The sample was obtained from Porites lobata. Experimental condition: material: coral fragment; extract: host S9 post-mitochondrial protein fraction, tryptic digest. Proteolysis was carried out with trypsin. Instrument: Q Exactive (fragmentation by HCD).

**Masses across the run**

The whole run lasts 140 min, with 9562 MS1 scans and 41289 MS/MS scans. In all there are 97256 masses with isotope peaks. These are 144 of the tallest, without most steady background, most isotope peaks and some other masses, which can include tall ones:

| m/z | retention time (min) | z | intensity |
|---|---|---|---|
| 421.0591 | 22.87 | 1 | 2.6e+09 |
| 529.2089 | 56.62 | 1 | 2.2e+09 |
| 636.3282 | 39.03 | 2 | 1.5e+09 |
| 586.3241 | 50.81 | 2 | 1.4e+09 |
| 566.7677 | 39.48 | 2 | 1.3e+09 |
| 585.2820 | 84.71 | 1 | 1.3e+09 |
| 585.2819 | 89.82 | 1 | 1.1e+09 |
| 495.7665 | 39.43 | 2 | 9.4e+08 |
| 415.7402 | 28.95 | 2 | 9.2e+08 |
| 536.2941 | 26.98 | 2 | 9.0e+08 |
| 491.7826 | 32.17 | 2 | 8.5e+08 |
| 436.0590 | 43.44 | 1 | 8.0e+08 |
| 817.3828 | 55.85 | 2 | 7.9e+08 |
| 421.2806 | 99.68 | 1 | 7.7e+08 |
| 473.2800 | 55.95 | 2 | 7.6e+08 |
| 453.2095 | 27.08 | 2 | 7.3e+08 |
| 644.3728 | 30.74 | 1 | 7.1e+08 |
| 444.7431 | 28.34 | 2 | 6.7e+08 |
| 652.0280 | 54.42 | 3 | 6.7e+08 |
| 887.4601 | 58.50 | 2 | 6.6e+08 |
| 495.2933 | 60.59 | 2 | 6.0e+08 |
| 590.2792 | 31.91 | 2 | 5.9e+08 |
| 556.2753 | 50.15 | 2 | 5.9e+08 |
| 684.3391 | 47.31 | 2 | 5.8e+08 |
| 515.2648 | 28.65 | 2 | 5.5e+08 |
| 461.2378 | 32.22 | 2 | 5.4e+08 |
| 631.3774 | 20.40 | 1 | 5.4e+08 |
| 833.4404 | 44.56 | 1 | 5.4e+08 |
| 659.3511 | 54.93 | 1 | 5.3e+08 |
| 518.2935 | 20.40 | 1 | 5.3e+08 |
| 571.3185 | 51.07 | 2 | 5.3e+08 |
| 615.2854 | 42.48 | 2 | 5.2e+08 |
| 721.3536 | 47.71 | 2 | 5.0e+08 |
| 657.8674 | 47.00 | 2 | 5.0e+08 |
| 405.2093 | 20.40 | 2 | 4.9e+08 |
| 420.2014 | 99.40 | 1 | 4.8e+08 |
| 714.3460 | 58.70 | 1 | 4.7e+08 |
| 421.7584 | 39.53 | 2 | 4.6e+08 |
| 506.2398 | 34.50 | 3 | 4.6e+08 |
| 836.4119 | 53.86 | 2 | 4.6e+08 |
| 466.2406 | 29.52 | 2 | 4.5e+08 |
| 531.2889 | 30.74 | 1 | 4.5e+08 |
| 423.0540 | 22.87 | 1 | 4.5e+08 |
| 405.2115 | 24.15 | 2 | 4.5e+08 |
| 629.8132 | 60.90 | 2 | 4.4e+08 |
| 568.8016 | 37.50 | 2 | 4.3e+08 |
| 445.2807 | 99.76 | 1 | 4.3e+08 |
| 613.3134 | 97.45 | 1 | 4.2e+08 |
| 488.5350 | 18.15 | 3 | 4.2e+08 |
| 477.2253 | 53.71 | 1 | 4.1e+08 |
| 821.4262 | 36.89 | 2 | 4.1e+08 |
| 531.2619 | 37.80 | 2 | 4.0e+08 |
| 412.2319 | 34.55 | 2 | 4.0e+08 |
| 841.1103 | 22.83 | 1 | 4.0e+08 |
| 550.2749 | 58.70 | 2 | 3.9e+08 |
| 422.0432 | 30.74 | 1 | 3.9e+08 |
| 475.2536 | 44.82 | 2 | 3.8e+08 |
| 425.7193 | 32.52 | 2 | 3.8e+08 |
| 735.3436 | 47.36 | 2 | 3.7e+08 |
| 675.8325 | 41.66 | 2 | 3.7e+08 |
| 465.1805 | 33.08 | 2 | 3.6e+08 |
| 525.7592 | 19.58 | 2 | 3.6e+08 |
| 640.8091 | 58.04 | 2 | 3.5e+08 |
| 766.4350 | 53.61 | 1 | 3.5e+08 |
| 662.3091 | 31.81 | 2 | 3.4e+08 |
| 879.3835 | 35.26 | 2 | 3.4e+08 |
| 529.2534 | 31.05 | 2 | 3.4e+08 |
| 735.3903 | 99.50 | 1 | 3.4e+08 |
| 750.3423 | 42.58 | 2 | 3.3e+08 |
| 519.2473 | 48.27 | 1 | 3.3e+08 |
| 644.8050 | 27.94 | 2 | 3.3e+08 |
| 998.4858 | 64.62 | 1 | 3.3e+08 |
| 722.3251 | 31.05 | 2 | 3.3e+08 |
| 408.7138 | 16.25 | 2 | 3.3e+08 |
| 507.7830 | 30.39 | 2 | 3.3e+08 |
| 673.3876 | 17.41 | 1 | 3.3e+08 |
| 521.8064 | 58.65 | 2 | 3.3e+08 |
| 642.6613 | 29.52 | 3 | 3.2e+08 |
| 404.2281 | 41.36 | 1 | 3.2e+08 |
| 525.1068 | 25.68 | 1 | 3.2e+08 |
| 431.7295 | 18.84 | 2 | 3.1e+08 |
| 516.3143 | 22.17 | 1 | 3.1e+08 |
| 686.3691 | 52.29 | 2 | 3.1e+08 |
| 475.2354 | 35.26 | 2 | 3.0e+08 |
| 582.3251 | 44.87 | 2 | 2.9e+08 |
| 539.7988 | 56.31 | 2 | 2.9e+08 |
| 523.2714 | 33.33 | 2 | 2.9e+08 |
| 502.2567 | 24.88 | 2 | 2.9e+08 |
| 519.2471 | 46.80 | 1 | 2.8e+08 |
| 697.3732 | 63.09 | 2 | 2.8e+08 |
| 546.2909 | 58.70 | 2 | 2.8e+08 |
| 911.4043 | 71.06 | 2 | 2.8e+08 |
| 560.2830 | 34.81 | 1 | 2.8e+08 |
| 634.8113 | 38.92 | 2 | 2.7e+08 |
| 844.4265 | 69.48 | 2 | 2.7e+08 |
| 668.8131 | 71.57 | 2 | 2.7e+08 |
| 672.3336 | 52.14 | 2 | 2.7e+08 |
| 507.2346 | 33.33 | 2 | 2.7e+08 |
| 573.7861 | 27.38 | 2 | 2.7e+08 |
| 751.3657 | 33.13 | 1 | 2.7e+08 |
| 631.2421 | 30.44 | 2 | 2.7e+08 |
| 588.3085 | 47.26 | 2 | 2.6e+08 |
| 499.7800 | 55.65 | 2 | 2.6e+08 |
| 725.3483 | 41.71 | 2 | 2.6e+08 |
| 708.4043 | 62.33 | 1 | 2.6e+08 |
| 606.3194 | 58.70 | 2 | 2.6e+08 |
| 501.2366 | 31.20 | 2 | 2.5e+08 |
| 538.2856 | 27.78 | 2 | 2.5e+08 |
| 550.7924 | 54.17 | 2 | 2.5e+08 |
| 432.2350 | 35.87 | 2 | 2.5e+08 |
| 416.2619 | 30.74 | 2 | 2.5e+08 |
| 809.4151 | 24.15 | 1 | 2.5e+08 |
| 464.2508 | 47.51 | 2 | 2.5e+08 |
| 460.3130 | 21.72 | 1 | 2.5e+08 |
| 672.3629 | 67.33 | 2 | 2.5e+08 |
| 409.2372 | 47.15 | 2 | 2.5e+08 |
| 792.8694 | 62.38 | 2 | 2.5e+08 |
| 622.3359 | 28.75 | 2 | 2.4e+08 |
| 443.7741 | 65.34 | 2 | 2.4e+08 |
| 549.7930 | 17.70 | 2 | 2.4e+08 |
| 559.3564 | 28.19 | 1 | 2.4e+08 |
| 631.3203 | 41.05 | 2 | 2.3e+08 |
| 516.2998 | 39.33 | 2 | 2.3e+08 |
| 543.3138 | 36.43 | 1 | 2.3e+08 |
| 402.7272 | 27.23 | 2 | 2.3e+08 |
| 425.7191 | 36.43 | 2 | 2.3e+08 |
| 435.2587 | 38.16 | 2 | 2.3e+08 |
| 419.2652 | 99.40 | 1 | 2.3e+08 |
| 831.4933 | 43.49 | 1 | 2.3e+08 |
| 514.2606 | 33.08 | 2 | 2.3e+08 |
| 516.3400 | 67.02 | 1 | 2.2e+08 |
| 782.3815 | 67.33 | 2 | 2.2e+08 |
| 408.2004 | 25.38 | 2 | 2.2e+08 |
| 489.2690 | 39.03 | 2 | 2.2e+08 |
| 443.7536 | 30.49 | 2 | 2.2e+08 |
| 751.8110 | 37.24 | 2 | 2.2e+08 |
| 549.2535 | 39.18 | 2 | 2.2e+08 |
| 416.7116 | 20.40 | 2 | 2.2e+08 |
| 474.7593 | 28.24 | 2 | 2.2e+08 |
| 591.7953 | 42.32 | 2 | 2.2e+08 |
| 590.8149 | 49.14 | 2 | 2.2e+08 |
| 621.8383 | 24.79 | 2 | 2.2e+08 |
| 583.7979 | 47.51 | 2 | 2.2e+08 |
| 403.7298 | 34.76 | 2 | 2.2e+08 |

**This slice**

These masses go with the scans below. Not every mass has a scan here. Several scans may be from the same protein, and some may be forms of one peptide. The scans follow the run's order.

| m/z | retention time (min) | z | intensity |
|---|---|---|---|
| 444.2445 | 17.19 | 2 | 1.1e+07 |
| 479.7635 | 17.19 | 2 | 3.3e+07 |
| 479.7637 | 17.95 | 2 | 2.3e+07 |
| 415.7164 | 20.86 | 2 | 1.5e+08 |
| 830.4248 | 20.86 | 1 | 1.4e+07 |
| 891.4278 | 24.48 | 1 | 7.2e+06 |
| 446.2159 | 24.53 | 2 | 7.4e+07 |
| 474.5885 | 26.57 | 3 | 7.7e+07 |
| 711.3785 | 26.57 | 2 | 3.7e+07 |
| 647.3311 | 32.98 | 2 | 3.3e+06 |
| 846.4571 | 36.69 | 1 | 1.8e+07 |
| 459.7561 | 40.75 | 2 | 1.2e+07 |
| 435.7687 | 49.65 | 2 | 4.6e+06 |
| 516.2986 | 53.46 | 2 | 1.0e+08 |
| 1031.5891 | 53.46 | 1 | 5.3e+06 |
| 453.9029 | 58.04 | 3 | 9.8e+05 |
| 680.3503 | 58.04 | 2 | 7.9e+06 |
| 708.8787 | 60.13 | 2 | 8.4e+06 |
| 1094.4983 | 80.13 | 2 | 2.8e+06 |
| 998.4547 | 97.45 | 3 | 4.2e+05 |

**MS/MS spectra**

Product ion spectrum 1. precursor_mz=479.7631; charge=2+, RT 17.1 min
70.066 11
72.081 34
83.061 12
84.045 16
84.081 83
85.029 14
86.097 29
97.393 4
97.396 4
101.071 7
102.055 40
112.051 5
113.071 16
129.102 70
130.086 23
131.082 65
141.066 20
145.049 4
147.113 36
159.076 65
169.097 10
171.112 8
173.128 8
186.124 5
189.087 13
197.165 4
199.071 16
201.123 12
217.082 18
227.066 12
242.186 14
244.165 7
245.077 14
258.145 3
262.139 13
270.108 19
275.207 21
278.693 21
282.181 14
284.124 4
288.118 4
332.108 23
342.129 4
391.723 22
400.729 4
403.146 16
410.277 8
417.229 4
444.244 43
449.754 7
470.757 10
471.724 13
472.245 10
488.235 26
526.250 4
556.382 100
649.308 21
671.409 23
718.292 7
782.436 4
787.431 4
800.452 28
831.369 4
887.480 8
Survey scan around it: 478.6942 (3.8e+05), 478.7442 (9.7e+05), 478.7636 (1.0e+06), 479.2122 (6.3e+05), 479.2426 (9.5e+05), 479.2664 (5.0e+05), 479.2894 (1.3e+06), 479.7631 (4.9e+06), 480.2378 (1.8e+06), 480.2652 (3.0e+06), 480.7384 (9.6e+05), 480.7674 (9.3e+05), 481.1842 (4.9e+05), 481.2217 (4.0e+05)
Annotation: 556.382 y5, 84.081 K-NH3 immonium, 129.102 y1-H2O, 131.082 a2, 159.076 b2, 444.244 y8++, 102.055 E immonium, 147.113 y1, 86.097 L/I immonium, 800.452 y7, 332.108 internal SED, 130.086 y1-NH3, 671.409 y6, 391.723 y7-H2O++, 278.693 y5++, 275.207 y2, 141.066 b2-H2O, 270.108 b3-H2O, 217.082 internal SE, 403.146 b4, 84.045 E-H2O immonium, 199.071 internal SE-H2O, 282.181 internal PAL, 242.186 internal LK, 245.077 internal ED, 189.087 internal SE-CO, 227.066 internal ED-H2O, 70.066 P immonium, 169.097 internal PA, 470.757 precursor-H2O++, 410.277 internal PALK, 887.480 y8, 400.729 y7++, 782.436 y7-H2O, 342.129 internal EDP, 284.124 internal DPA, 288.118 b3
Best candidate: ASEDPALKK
Certainty: confident, 99%
Protein: Glyceraldehyde-3-phosphate dehydrogenase (PLOB_00039799, A0ABN8N263)

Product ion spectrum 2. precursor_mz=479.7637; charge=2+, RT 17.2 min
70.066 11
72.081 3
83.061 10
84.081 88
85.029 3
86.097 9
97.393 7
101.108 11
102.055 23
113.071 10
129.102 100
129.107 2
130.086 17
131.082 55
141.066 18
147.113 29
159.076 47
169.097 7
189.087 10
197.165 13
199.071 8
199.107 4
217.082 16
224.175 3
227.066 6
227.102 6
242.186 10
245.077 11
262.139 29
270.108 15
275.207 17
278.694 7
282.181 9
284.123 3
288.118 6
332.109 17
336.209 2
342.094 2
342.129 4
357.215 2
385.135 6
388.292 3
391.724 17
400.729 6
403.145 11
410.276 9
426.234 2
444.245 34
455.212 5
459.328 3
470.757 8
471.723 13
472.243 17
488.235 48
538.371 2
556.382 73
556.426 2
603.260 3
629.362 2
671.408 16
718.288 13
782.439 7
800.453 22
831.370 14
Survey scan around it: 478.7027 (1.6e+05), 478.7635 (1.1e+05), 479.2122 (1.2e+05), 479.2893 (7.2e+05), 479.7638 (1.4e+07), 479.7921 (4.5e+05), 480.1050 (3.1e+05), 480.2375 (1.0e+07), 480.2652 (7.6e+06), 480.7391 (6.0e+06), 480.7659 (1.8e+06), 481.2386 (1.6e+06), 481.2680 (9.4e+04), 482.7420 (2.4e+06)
Same precursor as scan 1 and at about the same time. Shared peaks include that scan's y1, y2, y5, y5++, y6, y7, y7++ and y8++.
Annotation: 129.102 y1-H2O, 84.081 K-NH3 immonium, 556.382 y5, 131.082 a2, 159.076 b2, 444.245 y8++, 147.113 y1, 102.055 E immonium, 800.453 y7, 141.066 b2-H2O, 391.724 y7-H2O++, 332.109 internal SED, 275.207 y2, 130.086 y1-NH3, 217.082 internal SE, 671.408 y6, 270.108 b3-H2O, 403.145 b4, 245.077 internal ED, 101.108 K immonium, 70.066 P immonium, 189.087 internal SE-CO, 86.097 L/I immonium, 282.181 internal PAL, 410.276 internal PALK, 199.071 internal SE-H2O, 470.757 precursor-H2O++, 278.694 y5++, 169.097 internal PA, 782.439 y7-H2O, 227.066 internal ED-H2O, 385.135 b4-H2O, 288.118 b3, 400.729 y7++, 342.129 internal EDP, 284.123 internal DPA, 388.292 y3, 459.328 y4, 336.209 y6++
Best candidate: ASEDPALKK
Certainty: confident, 99%
Protein: Glyceraldehyde-3-phosphate dehydrogenase (PLOB_00039799, A0ABN8N263)
Further peaks fit a co-eluting peptide: KIDDPEDK (2+), giving 242.186 b2, 262.139 y2, 357.215 b3, 472.243 b4, 488.235 y4, 603.260 y5, 718.288 y6, 831.370 y7

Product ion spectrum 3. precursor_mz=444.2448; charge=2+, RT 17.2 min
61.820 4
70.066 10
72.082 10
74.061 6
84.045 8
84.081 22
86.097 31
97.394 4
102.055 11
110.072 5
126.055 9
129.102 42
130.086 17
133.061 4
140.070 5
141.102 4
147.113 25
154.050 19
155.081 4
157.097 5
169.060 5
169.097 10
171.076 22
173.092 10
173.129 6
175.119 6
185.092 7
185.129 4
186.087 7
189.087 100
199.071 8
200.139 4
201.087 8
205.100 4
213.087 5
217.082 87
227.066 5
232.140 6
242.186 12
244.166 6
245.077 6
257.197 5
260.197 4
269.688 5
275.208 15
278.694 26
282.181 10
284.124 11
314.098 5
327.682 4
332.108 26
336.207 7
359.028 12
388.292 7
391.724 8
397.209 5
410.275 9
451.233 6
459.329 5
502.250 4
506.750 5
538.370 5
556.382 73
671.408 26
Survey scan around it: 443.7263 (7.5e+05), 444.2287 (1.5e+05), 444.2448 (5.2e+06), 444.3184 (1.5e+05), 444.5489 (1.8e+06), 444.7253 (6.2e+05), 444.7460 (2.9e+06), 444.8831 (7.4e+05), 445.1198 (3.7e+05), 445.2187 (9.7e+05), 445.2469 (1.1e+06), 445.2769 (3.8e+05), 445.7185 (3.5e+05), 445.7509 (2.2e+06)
Against scan 1, the neutral mass is about 71.04 Da lighter. The two peak together, so the shorter may have broken off the longer in the ion source. Shared peaks include that scan's y1, y2, y5, y5++ and y6. Moved by the same mass: that scan's b3 to 217.082 (b2 here), b4 to 332.108 (b3 here).
Annotation: 189.087 a2, 217.082 b2, 556.382 y5, 129.102 y1-H2O, 86.097 L/I immonium, 332.108 b3, 671.408 y6, 278.694 y5++, 147.113 y1, 84.081 K-NH3 immonium, 130.086 y1-NH3, 275.208 y2, 242.186 internal LK, 102.055 E immonium, 284.124 internal DPA, 282.181 internal PAL, 70.066 P immonium, 169.097 internal PA, 410.275 internal PALK, 391.724 y7-H2O++, 199.071 b2-H2O, 84.045 E-H2O immonium, 336.207 y6++, 185.092 internal DP-CO, 388.292 y3, 245.077 internal ED, 314.098 b3-H2O, 227.066 internal ED-H2O, 397.209 internal DPAL, 213.087 internal DP, 459.329 y4, 257.197 y2-H2O, 141.102 internal PA-CO, 185.129 internal AL
Best candidate: SEDPALKK
Certainty: confident, 99%
Protein: Glyceraldehyde-3-phosphate dehydrogenase (PLOB_00039799, A0ABN8N263)

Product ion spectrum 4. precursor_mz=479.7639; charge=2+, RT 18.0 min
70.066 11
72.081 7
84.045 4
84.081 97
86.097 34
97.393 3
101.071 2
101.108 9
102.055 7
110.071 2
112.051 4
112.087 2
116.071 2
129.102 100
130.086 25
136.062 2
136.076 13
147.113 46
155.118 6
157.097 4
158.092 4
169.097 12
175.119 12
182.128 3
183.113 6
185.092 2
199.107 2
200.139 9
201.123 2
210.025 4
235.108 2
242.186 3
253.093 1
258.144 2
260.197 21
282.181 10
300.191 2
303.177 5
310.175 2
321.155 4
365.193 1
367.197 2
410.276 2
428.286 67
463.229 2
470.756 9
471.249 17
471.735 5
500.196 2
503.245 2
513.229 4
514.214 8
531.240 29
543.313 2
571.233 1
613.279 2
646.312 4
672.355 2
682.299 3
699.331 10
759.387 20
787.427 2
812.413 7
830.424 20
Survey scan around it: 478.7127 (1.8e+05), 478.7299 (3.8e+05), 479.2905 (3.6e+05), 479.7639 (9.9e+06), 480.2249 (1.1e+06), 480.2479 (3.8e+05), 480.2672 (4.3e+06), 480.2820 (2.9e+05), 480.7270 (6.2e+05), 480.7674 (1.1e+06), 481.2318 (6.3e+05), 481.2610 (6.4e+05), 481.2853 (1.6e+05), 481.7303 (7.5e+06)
Annotation: 129.102 y1-H2O, 84.081 K-NH3 immonium, 428.286 y4, 147.113 y1, 86.097 L/I immonium, 531.240 b5, 130.086 y1-NH3, 260.197 y2, 830.424 y8, 759.387 y7, 471.249 precursor-NH3++, 169.097 internal PA, 70.066 P immonium, 699.331 b7, 282.181 internal PAL, 200.139 b2, 101.108 a1, 470.756 precursor-H2O++, 514.214 b5-NH3, 102.055 E immonium, 812.413 b8, 183.113 b2-NH3, 513.229 b5-H2O, 84.045 E-H2O immonium, 682.299 b7-NH3, 242.186 y2-H2O, 182.128 b2-H2O, 543.313 y5, 410.276 y4-H2O, 672.355 y6, 503.245 a5
Best candidate: KASEDPALK
Certainty: confident, 99%
Protein: Glyceraldehyde-3-phosphate dehydrogenase (PLOB_00039799, A0ABN8N263)

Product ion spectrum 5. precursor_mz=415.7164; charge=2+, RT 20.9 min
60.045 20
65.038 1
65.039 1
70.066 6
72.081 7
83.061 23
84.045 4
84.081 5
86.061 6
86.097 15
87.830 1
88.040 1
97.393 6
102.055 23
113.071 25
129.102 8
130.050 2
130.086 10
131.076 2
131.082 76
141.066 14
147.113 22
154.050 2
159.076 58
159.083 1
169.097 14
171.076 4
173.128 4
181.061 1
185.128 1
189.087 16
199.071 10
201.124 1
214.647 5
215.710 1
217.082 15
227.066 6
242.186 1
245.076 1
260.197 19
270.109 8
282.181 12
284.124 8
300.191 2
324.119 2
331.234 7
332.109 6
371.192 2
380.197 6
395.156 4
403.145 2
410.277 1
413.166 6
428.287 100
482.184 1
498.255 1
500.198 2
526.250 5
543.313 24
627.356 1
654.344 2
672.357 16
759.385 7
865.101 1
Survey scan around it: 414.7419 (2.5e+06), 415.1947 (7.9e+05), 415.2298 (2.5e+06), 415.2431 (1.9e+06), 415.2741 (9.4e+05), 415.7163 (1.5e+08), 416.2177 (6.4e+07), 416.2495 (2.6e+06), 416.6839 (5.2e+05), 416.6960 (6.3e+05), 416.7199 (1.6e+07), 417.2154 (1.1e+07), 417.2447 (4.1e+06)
Relative to scan 1, this peptide measures about 128.09 Da lighter. Shared peaks include scan 1's b2, b4 and y1. Shifted by that mass, divided by the ion's charge: that scan's y5 to 428.287 (y4 here), y5++ to 214.647 (y4++ here), y6 to 543.313 (y5 here), y7 to 672.357 (y6 here), y8 to 759.385 (y7 here).
Annotation: 428.287 y4, 131.082 a2, 159.076 b2, 543.313 y5, 102.055 E immonium, 147.113 y1, 60.045 S immonium, 260.197 y2, 672.357 y6, 189.087 internal SE-CO, 217.082 internal SE, 86.097 L/I immonium, 141.066 b2-H2O, 169.097 internal PA, 282.181 internal PAL, 130.086 y1-NH3, 199.071 internal SE-H2O, 129.102 y1-H2O, 284.124 internal DPA, 270.109 b3-H2O, 759.385 y7, 331.234 y3, 413.166 internal EDPA, 70.066 P immonium, 332.109 internal SED, 227.066 internal ED-H2O, 380.197 y7++, 84.081 K-NH3 immonium, 214.647 y4++, 84.045 E-H2O immonium, 654.344 y6-H2O, 371.192 y7-H2O++, 500.198 b5, 403.145 b4, 185.128 internal AL, 242.186 y2-H2O, 88.040 D immonium, 245.076 internal ED, 482.184 b5-H2O, 410.277 y4-H2O
Best candidate: ASEDPALK
Certainty: confident, 99%
Protein: Glyceraldehyde-3-phosphate dehydrogenase (PLOB_00039799, A0ABN8N263)

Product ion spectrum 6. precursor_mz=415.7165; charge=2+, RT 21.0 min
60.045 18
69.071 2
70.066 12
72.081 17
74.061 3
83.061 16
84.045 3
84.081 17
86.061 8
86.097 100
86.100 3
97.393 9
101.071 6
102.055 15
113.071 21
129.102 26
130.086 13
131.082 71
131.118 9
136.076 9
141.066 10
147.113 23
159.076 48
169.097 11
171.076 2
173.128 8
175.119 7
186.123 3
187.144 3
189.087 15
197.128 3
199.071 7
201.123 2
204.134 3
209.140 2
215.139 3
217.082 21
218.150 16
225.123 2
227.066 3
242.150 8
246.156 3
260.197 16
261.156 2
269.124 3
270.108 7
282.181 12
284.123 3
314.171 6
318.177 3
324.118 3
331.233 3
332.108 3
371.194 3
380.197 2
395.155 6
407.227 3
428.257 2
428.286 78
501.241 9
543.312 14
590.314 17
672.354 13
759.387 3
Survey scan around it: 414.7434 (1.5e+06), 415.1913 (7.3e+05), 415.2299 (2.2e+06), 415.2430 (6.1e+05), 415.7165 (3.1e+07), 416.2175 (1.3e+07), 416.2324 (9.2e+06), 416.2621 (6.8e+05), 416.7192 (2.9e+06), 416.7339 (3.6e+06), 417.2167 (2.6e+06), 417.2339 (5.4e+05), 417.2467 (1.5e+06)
The same precursor as scan 5 and at about the same time. The peaks in common include that scan's y1, y2, y3, y4, y5, y6, y7 and y7++.
Annotation: 86.097 L/I immonium, 428.286 y4, 131.082 a2, 159.076 b2, 129.102 y1-H2O, 147.113 y1, 217.082 internal SE, 60.045 S immonium, 84.081 K-NH3 immonium, 260.197 y2, 189.087 internal SE-CO, 102.055 E immonium, 543.312 y5, 130.086 y1-NH3, 672.354 y6, 70.066 P immonium, 282.181 internal PAL, 169.097 internal PA, 141.066 b2-H2O, 199.071 internal SE-H2O, 270.108 b3-H2O, 759.387 y7, 332.108 internal SED, 84.045 E-H2O immonium, 331.233 y3, 284.123 internal DPA, 371.194 y7-H2O++, 380.197 y7++
Best candidate: ASEDPALK
Certainty: confident, 99%
Protein: Glyceraldehyde-3-phosphate dehydrogenase (PLOB_00039799, A0ABN8N263)

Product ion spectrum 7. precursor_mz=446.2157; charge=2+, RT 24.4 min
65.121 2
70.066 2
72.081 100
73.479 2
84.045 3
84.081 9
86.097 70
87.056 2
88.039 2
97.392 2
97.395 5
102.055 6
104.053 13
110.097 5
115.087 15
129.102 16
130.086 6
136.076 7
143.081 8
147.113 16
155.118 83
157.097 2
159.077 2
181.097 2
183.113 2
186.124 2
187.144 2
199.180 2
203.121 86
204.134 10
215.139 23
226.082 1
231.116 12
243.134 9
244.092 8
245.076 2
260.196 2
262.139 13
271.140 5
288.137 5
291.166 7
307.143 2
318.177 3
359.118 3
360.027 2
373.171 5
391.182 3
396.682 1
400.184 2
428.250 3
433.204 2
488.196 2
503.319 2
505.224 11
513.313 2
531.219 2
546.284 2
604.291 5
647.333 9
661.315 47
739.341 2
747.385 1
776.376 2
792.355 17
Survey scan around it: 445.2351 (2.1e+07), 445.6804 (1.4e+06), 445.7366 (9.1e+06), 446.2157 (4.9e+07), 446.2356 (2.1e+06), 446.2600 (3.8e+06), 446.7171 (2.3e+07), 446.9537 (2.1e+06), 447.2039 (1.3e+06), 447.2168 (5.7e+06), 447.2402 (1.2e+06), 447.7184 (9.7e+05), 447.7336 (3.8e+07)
Annotation: 72.081 V immonium, 203.121 a2, 661.315 y6, 792.355 y7, 147.113 y1, 129.102 y1-H2O, 104.053 M immonium, 262.139 y2, 231.116 b2, 505.224 y4, 84.081 K-NH3 immonium, 244.092 internal NE, 130.086 y1-NH3, 102.055 E immonium, 604.291 y5, 373.171 y3-H2O, 288.137 b3, 271.140 internal GVN, 359.118 internal NED, 391.182 y3, 84.045 E-H2O immonium, 245.076 internal ED, 488.196 y4-NH3, 157.097 internal GV, 87.056 N immonium, 400.184 internal GVNE, 88.039 D immonium, 396.682 y7++, 226.082 internal NE-H2O
Best candidate: VMGVNEDK
Certainty: confident, 99%
Protein: Glyceraldehyde-3-phosphate dehydrogenase (PLOB_00039799, A0ABN8N263)

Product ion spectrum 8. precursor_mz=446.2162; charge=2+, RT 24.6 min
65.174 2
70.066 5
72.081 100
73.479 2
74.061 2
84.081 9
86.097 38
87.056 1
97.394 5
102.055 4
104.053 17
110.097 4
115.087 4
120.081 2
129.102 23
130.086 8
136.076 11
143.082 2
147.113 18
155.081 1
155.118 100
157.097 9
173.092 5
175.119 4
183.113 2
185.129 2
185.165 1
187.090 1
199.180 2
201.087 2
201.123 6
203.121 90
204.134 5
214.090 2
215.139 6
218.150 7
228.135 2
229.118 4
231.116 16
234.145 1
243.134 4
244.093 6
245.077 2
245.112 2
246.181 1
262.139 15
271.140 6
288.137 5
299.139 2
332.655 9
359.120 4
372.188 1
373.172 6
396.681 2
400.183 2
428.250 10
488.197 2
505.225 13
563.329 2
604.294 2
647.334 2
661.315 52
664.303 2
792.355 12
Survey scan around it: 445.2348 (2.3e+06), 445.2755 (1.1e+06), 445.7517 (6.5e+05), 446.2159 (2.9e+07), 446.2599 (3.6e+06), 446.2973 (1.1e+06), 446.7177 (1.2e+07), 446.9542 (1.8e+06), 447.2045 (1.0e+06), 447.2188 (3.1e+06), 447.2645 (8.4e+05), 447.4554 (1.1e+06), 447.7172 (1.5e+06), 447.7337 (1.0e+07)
Same precursor as scan 7 and at about the same time. Shared peaks include that scan's b3, y1, y2, y4, y5, y6, y7 and y7++.
Annotation: 72.081 V immonium, 203.121 a2, 661.315 y6, 129.102 y1-H2O, 147.113 y1, 104.053 M immonium, 231.116 b2, 262.139 y2, 505.225 y4, 792.355 y7, 157.097 internal GV, 84.081 K-NH3 immonium, 130.086 y1-NH3, 373.172 y3-H2O, 244.093 internal NE, 271.140 internal GVN, 288.137 b3, 359.120 internal NED, 102.055 E immonium, 488.197 y4-NH3, 396.681 y7++, 245.112 y2-NH3, 400.183 internal GVNE, 245.077 internal ED, 604.294 y5, 87.056 N immonium
Best candidate: VMGVNEDK
Certainty: confident, 99%
Protein: Glyceraldehyde-3-phosphate dehydrogenase (PLOB_00039799, A0ABN8N263)

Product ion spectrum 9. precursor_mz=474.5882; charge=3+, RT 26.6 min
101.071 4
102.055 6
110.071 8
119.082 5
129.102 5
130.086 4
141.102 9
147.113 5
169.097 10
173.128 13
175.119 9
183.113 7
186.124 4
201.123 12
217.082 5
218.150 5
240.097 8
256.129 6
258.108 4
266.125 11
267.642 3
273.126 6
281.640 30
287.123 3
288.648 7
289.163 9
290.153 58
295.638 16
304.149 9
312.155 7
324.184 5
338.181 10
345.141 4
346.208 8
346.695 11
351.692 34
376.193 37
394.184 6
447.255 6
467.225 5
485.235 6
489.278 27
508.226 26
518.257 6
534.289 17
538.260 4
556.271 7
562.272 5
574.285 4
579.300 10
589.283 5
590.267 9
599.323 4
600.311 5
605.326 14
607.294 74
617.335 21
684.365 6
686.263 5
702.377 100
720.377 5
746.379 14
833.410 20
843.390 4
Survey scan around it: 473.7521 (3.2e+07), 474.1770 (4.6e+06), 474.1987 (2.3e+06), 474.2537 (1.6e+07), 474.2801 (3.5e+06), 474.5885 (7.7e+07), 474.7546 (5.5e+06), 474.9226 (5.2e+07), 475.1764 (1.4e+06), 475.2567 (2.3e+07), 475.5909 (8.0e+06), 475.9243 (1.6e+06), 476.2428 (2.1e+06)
Annotation: 702.377 y8, 607.294 b6, 351.692 y8++, 508.226 b5, 534.289 y6, 295.638 b6-NH3++, 605.326 y7, 201.123 y2-NH3, 266.125 b3, 579.300 a6, 169.097 internal PA, 141.102 internal PA-CO, 304.149 b6++, 590.267 b6-NH3, 346.208 y4, 110.071 H immonium, 447.255 y5, 485.235 internal PASTGA, 394.184 b4, 684.365 y8-H2O, 256.129 internal PAS, 218.150 y2, 147.113 y1, 589.283 b6-H2O, 129.102 y1-H2O, 720.377 b7, 101.071 a2, 130.086 y1-NH3
Best candidate: GAHQNVIPASTGAAK
Certainty: confident, 99%
Protein: Glyceraldehyde-3-phosphate dehydrogenase (PLOB_00039799, A0ABN8N263)

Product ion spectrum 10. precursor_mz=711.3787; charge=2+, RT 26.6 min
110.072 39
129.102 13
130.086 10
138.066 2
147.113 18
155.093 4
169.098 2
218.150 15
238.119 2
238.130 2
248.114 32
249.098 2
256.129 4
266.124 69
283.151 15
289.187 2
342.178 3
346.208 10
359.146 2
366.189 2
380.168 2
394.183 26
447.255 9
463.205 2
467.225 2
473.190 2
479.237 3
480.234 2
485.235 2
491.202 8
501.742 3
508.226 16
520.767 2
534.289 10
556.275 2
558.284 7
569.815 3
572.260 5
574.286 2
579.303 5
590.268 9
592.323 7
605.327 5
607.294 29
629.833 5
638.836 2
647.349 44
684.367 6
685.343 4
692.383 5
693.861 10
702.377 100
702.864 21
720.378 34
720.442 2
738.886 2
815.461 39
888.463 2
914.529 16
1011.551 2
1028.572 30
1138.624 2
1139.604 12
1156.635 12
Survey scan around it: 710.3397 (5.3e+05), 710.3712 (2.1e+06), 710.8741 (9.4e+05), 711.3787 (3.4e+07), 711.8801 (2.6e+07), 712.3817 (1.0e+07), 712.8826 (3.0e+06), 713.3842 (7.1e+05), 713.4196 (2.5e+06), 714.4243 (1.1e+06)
The same neutral mass as scan 9, in a different charge state and at about the same time. Recurring here: scan 9's b7, y1, y2, y4, y5, y6, y7 and y8.
Annotation: 702.377 y8, 266.124 b3, 647.349 y13++, 815.461 y9, 110.072 H immonium, 720.378 b7, 248.114 b3-H2O, 1028.572 y11, 607.294 b6, 394.183 b4, 702.864 precursor-NH3++, 147.113 y1, 508.226 b5, 914.529 y10, 218.150 y2, 129.102 y1-H2O, 1139.604 y12-NH3, 1156.635 y12, 346.208 y4, 534.289 y6, 130.086 y1-NH3, 590.268 b6-NH3, 447.255 y5, 491.202 b5-NH3, 558.284 b12-H2O++, 684.367 y8-H2O, 579.303 a6, 605.327 y7, 692.383 a7, 256.129 internal PAS, 479.237 internal HQNV, 342.178 internal QNV, 569.815 y12-H2O++, 380.168 internal HQN, 238.130 a3, 1138.624 y12-H2O, 638.836 y13-NH3++, 289.187 y3, 480.234 a5, 169.098 internal PA, 485.235 internal PASTGA, 238.119 internal PAS-H2O, 366.189 a4, 1011.551 y11-NH3, 888.463 b9
Best candidate: GAHQNVIPASTGAAK
Certainty: confident, 99%
Protein: Glyceraldehyde-3-phosphate dehydrogenase (PLOB_00039799, A0ABN8N263)

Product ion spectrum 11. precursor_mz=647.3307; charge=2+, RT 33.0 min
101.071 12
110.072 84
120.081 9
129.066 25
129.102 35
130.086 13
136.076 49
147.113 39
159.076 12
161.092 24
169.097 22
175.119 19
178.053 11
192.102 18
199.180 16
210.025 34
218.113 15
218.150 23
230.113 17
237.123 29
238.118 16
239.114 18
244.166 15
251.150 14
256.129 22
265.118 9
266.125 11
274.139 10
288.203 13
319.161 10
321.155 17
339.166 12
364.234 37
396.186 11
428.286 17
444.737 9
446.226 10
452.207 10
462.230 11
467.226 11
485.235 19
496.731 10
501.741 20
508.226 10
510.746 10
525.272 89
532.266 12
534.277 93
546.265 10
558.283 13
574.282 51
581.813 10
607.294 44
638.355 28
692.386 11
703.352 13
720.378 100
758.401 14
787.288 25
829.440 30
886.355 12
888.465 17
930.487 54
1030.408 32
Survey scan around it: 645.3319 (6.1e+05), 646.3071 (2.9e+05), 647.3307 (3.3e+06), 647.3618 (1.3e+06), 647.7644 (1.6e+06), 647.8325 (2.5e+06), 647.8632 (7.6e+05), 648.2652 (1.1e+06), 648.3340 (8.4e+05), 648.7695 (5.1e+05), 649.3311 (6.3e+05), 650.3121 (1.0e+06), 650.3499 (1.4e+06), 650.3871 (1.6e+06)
Compared with scan 9, the neutral mass is about 128.10 Da lighter. The peaks in common include that scan's b3, b5, b6 and b7. Shifted by that mass: that scan's y4 to 218.113 (y3 here), y5 to 319.161 (y4 here), y8 to 574.282 (y7 here).
Annotation: 720.378 b7, 110.072 H immonium, 574.282 y7, 607.294 b6, 129.066 b2, 161.092 y2, 256.129 internal PAS, 485.235 internal PASTGA, 230.113 internal TGA, 888.465 b9, 238.118 internal PAS-H2O, 218.113 y3, 558.283 b12-H2O++, 703.352 b7-NH3, 101.071 a2, 266.125 b3, 692.386 a7, 319.161 y4, 508.226 b5, 444.737 b9++
Best candidate: GAHQNVIPASTGAA
Certainty: confident, 99%
Protein: Glyceraldehyde-3-phosphate dehydrogenase (PLOB_00039799, A0ABN8N263)

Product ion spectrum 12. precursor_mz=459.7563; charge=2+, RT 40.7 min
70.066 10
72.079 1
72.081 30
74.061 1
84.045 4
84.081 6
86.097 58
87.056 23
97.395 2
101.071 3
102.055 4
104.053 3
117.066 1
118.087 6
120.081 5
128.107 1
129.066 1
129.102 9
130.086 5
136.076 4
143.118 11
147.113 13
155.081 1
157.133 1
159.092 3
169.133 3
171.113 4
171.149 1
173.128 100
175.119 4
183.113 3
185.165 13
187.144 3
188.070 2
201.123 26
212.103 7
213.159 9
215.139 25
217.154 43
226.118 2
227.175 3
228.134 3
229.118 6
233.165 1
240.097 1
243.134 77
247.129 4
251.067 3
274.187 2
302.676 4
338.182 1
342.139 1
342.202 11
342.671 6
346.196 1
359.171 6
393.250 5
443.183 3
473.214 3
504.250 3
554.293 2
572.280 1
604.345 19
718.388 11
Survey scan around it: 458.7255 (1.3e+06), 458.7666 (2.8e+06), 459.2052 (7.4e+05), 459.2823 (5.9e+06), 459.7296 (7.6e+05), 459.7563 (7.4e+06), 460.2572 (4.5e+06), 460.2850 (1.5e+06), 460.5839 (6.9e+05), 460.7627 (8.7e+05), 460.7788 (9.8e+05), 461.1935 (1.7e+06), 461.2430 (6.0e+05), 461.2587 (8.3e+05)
Annotation: 173.128 a2, 86.097 L/I immonium, 72.081 V immonium, 201.123 b2, 87.056 N immonium, 604.345 y5, 147.113 y1, 718.388 y6, 70.066 P immonium, 129.102 y1-H2O, 212.103 internal NP, 359.171 internal PNF, 84.081 K-NH3 immonium, 130.086 y1-NH3, 393.250 y3, 120.081 F immonium, 302.676 y5++, 473.214 internal NPNF, 183.113 b2-H2O, 228.134 internal LN
Best candidate: SLNPNFVK
Certainty: probable, 90%
Protein: Glyceraldehyde-3-phosphate dehydrogenase (PLOB_00039799, A0ABN8N263)

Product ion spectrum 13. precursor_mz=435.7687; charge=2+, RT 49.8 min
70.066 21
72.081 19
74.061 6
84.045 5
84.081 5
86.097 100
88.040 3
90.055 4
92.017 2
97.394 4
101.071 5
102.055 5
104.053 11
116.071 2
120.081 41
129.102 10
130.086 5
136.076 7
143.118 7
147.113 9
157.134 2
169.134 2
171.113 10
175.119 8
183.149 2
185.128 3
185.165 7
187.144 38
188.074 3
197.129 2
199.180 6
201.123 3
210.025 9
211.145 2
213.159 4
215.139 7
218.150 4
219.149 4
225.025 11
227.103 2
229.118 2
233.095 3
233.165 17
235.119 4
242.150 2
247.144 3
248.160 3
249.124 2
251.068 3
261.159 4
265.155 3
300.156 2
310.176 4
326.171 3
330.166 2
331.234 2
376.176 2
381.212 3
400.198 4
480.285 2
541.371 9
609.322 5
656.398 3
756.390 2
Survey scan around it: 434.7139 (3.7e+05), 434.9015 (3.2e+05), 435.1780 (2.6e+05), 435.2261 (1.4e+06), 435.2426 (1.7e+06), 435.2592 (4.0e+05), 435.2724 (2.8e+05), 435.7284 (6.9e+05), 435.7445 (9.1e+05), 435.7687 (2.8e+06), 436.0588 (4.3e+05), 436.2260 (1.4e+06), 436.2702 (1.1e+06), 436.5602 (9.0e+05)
Annotation: 86.097 L/I immonium, 187.144 a2, 70.066 P immonium, 129.102 y1-H2O, 541.371 y5, 147.113 y1, 215.139 b2, 74.061 a1, 84.081 K-NH3 immonium, 130.086 y1-NH3, 218.150 y2, 185.128 internal LA, 656.398 y6, 201.123 y2-NH3, 326.171 internal LDP, 88.040 D immonium, 157.134 internal LA-CO, 330.166 b3, 229.118 internal LD, 211.145 internal PL, 197.129 b2-H2O, 331.234 y3, 183.149 internal PL-CO
Best candidate: TLDPLLAK
Certainty: confident, 98%
Protein: PCI domain-containing protein (PLOB_00006887, A0ABN8QKN4)

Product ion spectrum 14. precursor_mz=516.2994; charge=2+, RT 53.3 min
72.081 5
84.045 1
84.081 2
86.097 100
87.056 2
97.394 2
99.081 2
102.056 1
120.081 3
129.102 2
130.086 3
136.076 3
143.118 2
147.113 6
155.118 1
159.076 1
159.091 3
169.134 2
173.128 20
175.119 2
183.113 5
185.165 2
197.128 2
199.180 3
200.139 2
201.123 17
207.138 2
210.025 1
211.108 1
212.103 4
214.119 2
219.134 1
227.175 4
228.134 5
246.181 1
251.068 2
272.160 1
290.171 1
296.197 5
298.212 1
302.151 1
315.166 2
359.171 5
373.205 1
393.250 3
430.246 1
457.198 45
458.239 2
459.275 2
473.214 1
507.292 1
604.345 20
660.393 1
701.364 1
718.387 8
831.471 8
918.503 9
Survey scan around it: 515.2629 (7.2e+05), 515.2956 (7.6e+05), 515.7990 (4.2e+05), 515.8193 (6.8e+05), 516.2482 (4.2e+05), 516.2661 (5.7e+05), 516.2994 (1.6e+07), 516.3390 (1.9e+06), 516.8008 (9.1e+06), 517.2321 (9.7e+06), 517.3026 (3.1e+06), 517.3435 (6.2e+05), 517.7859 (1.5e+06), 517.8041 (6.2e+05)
Against scan 12, this peptide measures about 113.09 Da heavier. The peaks in common include that scan's y1, y3, y5 and y6.
Annotation: 86.097 L/I immonium, 604.345 y5, 173.128 a2, 201.123 b2, 918.503 y8, 831.471 y7, 718.387 y6, 147.113 y1, 72.081 V immonium, 228.134 internal LN, 359.171 internal PNF, 296.197 b3-H2O, 183.113 b2-H2O, 212.103 internal NP, 130.086 y1-NH3, 120.081 F immonium, 393.250 y3, 87.056 N immonium, 458.239 internal PNFV, 129.102 y1-H2O, 315.166 internal SLN, 84.081 K-NH3 immonium, 200.139 internal LN-CO, 701.364 y6-NH3, 507.292 y4, 473.214 internal NPNF, 246.181 y2
Best candidate: ISLNPNFVK
Certainty: confident, 99%
Protein: Glyceraldehyde-3-phosphate dehydrogenase (PLOB_00039799, A0ABN8N263)

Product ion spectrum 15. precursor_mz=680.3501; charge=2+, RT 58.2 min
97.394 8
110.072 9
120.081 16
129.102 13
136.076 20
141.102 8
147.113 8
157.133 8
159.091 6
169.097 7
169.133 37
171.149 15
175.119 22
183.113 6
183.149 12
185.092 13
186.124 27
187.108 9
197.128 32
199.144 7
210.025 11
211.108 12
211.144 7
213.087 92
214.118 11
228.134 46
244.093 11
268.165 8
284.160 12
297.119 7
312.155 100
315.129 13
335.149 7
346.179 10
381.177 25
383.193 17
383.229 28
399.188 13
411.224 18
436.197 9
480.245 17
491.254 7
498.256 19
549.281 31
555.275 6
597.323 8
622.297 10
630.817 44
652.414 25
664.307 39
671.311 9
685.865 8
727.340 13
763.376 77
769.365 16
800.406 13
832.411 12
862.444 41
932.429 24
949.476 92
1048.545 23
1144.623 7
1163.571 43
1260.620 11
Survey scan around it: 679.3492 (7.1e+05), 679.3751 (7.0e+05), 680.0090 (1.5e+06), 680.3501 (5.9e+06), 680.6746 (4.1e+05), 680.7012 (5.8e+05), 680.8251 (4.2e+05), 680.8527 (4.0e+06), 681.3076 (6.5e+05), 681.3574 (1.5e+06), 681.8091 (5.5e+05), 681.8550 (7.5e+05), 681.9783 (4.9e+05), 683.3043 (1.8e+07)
Annotation: 312.155 b3, 949.476 y8, 213.087 internal PD, 763.376 y6, 630.817 y11++, 1163.571 y10, 862.444 y7, 664.307 y5, 169.133 a2, 197.128 b2, 549.281 y4, 383.229 a4, 1048.545 y9, 175.119 y1, 498.256 b5, 411.224 b4, 480.245 b5-H2O, 171.149 internal VV-CO, 185.092 internal PD-CO, 399.188 internal PDVS, 284.160 a3, 1260.620 y11, 622.297 y11-NH3++, 436.197 y3, 187.108 internal VS, 597.323 b6, 335.149 y2, 169.097 internal VS-H2O, 199.144 internal VV
Best candidate: VPDVSVVDLTC(cam)R
Certainty: confident, 99%
Protein: Glyceraldehyde-3-phosphate dehydrogenase (PLOB_00039799, A0ABN8N263)

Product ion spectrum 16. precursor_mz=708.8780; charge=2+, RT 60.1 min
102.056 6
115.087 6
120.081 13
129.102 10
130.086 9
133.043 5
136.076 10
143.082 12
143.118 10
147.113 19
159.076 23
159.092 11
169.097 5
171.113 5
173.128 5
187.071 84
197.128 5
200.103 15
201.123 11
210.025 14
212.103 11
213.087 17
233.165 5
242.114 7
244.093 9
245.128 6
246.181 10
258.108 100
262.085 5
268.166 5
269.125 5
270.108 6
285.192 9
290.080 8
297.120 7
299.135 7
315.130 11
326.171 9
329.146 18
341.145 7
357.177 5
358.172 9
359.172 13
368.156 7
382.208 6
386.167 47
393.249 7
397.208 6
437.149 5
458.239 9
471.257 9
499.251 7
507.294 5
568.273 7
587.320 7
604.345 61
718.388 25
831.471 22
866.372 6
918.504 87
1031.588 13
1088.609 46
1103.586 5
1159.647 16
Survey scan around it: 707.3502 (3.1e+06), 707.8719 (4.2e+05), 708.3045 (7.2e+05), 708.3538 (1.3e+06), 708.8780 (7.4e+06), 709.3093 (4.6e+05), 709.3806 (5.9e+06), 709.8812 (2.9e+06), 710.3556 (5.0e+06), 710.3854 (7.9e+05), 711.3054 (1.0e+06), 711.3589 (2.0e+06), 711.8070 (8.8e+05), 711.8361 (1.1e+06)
Relative to scan 14, this peptide measures about 385.16 Da heavier. Recurring here: scan 14's y1, y2, y3, y4, y5, y6, y7 and y8.
Annotation: 258.108 b3, 918.504 y8, 187.071 b2, 604.345 y5, 386.167 b5, 1088.609 y10, 718.388 y6, 159.076 a2, 831.471 y7, 147.113 y1, 329.146 b4, 1159.647 y11, 200.103 internal AAG, 120.081 F immonium, 1031.588 y9, 359.172 internal PNF, 143.082 internal AA, 212.103 internal NP, 201.123 internal IS, 246.181 y2, 143.118 internal GI-CO, 129.102 y1-H2O, 458.239 internal PNFV, 358.172 a5, 130.086 y1-NH3, 471.257 a6, 393.249 y3, 499.251 b6, 587.320 y5-NH3, 568.273 b7-H2O, 368.156 b5-H2O, 115.087 internal AA-CO, 173.128 internal IS-CO, 171.113 internal GI, 507.294 y4
Best candidate: DAAAGISLNPNFVK
Certainty: confident, 99%
Protein: Glyceraldehyde-3-phosphate dehydrogenase (PLOB_00039799, A0ABN8N263)

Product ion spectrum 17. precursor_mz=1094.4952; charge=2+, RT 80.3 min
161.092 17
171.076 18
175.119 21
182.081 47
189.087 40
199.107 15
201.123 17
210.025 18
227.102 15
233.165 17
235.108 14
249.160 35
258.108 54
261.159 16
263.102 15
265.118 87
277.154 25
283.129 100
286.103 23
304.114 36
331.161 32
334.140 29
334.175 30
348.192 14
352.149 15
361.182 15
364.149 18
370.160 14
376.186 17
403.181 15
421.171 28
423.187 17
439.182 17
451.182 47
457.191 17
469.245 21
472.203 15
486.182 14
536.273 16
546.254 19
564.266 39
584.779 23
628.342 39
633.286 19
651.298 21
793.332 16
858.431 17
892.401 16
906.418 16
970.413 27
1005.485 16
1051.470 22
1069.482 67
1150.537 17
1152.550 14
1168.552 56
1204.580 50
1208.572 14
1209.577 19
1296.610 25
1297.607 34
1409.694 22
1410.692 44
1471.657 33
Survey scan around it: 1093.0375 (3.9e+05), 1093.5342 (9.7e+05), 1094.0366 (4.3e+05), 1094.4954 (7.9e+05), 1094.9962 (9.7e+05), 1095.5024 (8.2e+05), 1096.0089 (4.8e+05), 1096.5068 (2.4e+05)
Annotation: 283.129 y2, 265.118 y2-H2O, 1069.482 b9, 1168.552 b10, 182.081 y1, 451.182 internal STDF, 304.114 internal STD, 249.160 a2, 1471.657 b13, 334.175 b3, 970.413 b8, 277.154 b2, 286.103 internal STD-H2O, 1051.470 b9-H2O, 364.149 internal TDF, 1150.537 b10-H2O, 376.186 internal DFI, 439.182 y4-H2O, 457.191 y4, 352.149 y3-H2O, 403.181 internal VSTD, 472.203 internal DEQV, 370.160 y3, 348.192 internal FIS
Best candidate: YLGYTDEQVVSTDFISSTY
Certainty: probable, 90%
Protein: Glyceraldehyde-3-phosphate dehydrogenase (PLOB_00039799, A0ABN8N263)

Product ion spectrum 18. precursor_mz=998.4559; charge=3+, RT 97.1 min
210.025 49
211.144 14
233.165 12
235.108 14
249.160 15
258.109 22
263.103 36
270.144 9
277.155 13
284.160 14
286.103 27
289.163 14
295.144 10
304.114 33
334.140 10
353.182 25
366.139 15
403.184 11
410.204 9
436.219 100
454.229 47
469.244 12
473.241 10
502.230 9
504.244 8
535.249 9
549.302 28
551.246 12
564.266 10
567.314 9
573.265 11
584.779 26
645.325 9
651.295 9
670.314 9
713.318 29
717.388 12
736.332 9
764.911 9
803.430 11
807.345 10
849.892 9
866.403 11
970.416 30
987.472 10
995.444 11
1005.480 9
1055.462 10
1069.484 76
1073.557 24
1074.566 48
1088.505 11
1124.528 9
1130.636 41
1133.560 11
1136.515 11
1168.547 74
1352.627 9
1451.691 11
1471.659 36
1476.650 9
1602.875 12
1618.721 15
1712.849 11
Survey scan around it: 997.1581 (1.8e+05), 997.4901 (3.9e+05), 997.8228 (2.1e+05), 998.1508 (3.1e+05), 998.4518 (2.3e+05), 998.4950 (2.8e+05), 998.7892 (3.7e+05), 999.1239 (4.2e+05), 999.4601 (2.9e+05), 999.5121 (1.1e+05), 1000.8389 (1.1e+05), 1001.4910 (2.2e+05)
Relative to scan 17, the neutral mass is about 805.37 Da heavier. The peaks in common include that scan's b2, b8, b9, b10 and b13.
Annotation: 1069.484 b9, 1168.547 b10, 1471.659 b13, 304.114 internal STD, 970.416 b8, 713.318 b6, 286.103 internal STD-H2O, 258.109 internal DAA, 249.160 a2, 1618.721 b14, 277.155 b2, 551.246 y6, 403.184 internal VSTD, 334.140 internal FDA
Best candidate: YLGYTDEQVVSTDFISSTYSSVFDAAAG
Certainty: probable, 90%
Protein: Glyceraldehyde-3-phosphate dehydrogenase (PLOB_00039799, A0ABN8N263)

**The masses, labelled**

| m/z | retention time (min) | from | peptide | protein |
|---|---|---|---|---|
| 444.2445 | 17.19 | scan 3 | SEDPALKK | Glyceraldehyde-3-phosphate dehydrogenase (A0ABN8N263) |
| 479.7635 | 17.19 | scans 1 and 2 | ASEDPALKK | Glyceraldehyde-3-phosphate dehydrogenase (A0ABN8N263) |
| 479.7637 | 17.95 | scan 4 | KASEDPALK | Glyceraldehyde-3-phosphate dehydrogenase (A0ABN8N263) |
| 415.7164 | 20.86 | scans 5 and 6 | ASEDPALK | Glyceraldehyde-3-phosphate dehydrogenase (A0ABN8N263) |
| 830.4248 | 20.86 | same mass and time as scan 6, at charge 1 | ASEDPALK | Glyceraldehyde-3-phosphate dehydrogenase (A0ABN8N263) |
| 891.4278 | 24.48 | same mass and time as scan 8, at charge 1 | VMGVNEDK | Glyceraldehyde-3-phosphate dehydrogenase (A0ABN8N263) |
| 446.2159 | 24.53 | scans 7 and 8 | VMGVNEDK | Glyceraldehyde-3-phosphate dehydrogenase (A0ABN8N263) |
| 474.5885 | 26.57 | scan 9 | GAHQNVIPASTGAAK | Glyceraldehyde-3-phosphate dehydrogenase (A0ABN8N263) |
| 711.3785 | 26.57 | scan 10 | GAHQNVIPASTGAAK | Glyceraldehyde-3-phosphate dehydrogenase (A0ABN8N263) |
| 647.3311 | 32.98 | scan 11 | GAHQNVIPASTGAA | Glyceraldehyde-3-phosphate dehydrogenase (A0ABN8N263) |
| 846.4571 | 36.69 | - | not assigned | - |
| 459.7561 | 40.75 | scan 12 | SLNPNFVK | Glyceraldehyde-3-phosphate dehydrogenase (A0ABN8N263) |
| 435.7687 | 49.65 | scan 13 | TLDPLLAK | PCI domain-containing protein (A0ABN8QKN4) |
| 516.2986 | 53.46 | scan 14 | ISLNPNFVK | Glyceraldehyde-3-phosphate dehydrogenase (A0ABN8N263) |
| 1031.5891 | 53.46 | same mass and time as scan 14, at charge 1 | ISLNPNFVK | Glyceraldehyde-3-phosphate dehydrogenase (A0ABN8N263) |
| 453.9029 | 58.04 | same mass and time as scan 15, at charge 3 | VPDVSVVDLTC(cam)R | Glyceraldehyde-3-phosphate dehydrogenase (A0ABN8N263) |
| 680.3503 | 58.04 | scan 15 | VPDVSVVDLTC(cam)R | Glyceraldehyde-3-phosphate dehydrogenase (A0ABN8N263) |
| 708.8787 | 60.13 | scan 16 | DAAAGISLNPNFVK | Glyceraldehyde-3-phosphate dehydrogenase (A0ABN8N263) |
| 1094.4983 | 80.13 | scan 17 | YLGYTDEQVVSTDFISSTY | Glyceraldehyde-3-phosphate dehydrogenase (A0ABN8N263) |
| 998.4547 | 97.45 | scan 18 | YLGYTDEQVVSTDFISSTYSSVFDAAAG | Glyceraldehyde-3-phosphate dehydrogenase (A0ABN8N263) |

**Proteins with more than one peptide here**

- Scans 1, 2, 3, 4, 5, 6, 7, 8, 9, 10, 11, 12, 14, 15, 16, 17 and 18: 13 peptides of Glyceraldehyde-3-phosphate dehydrogenase (PLOB_00039799, A0ABN8N263). These scans cover residues 181-188, 251-265, 287-298 and 314-360 of its 386 residues.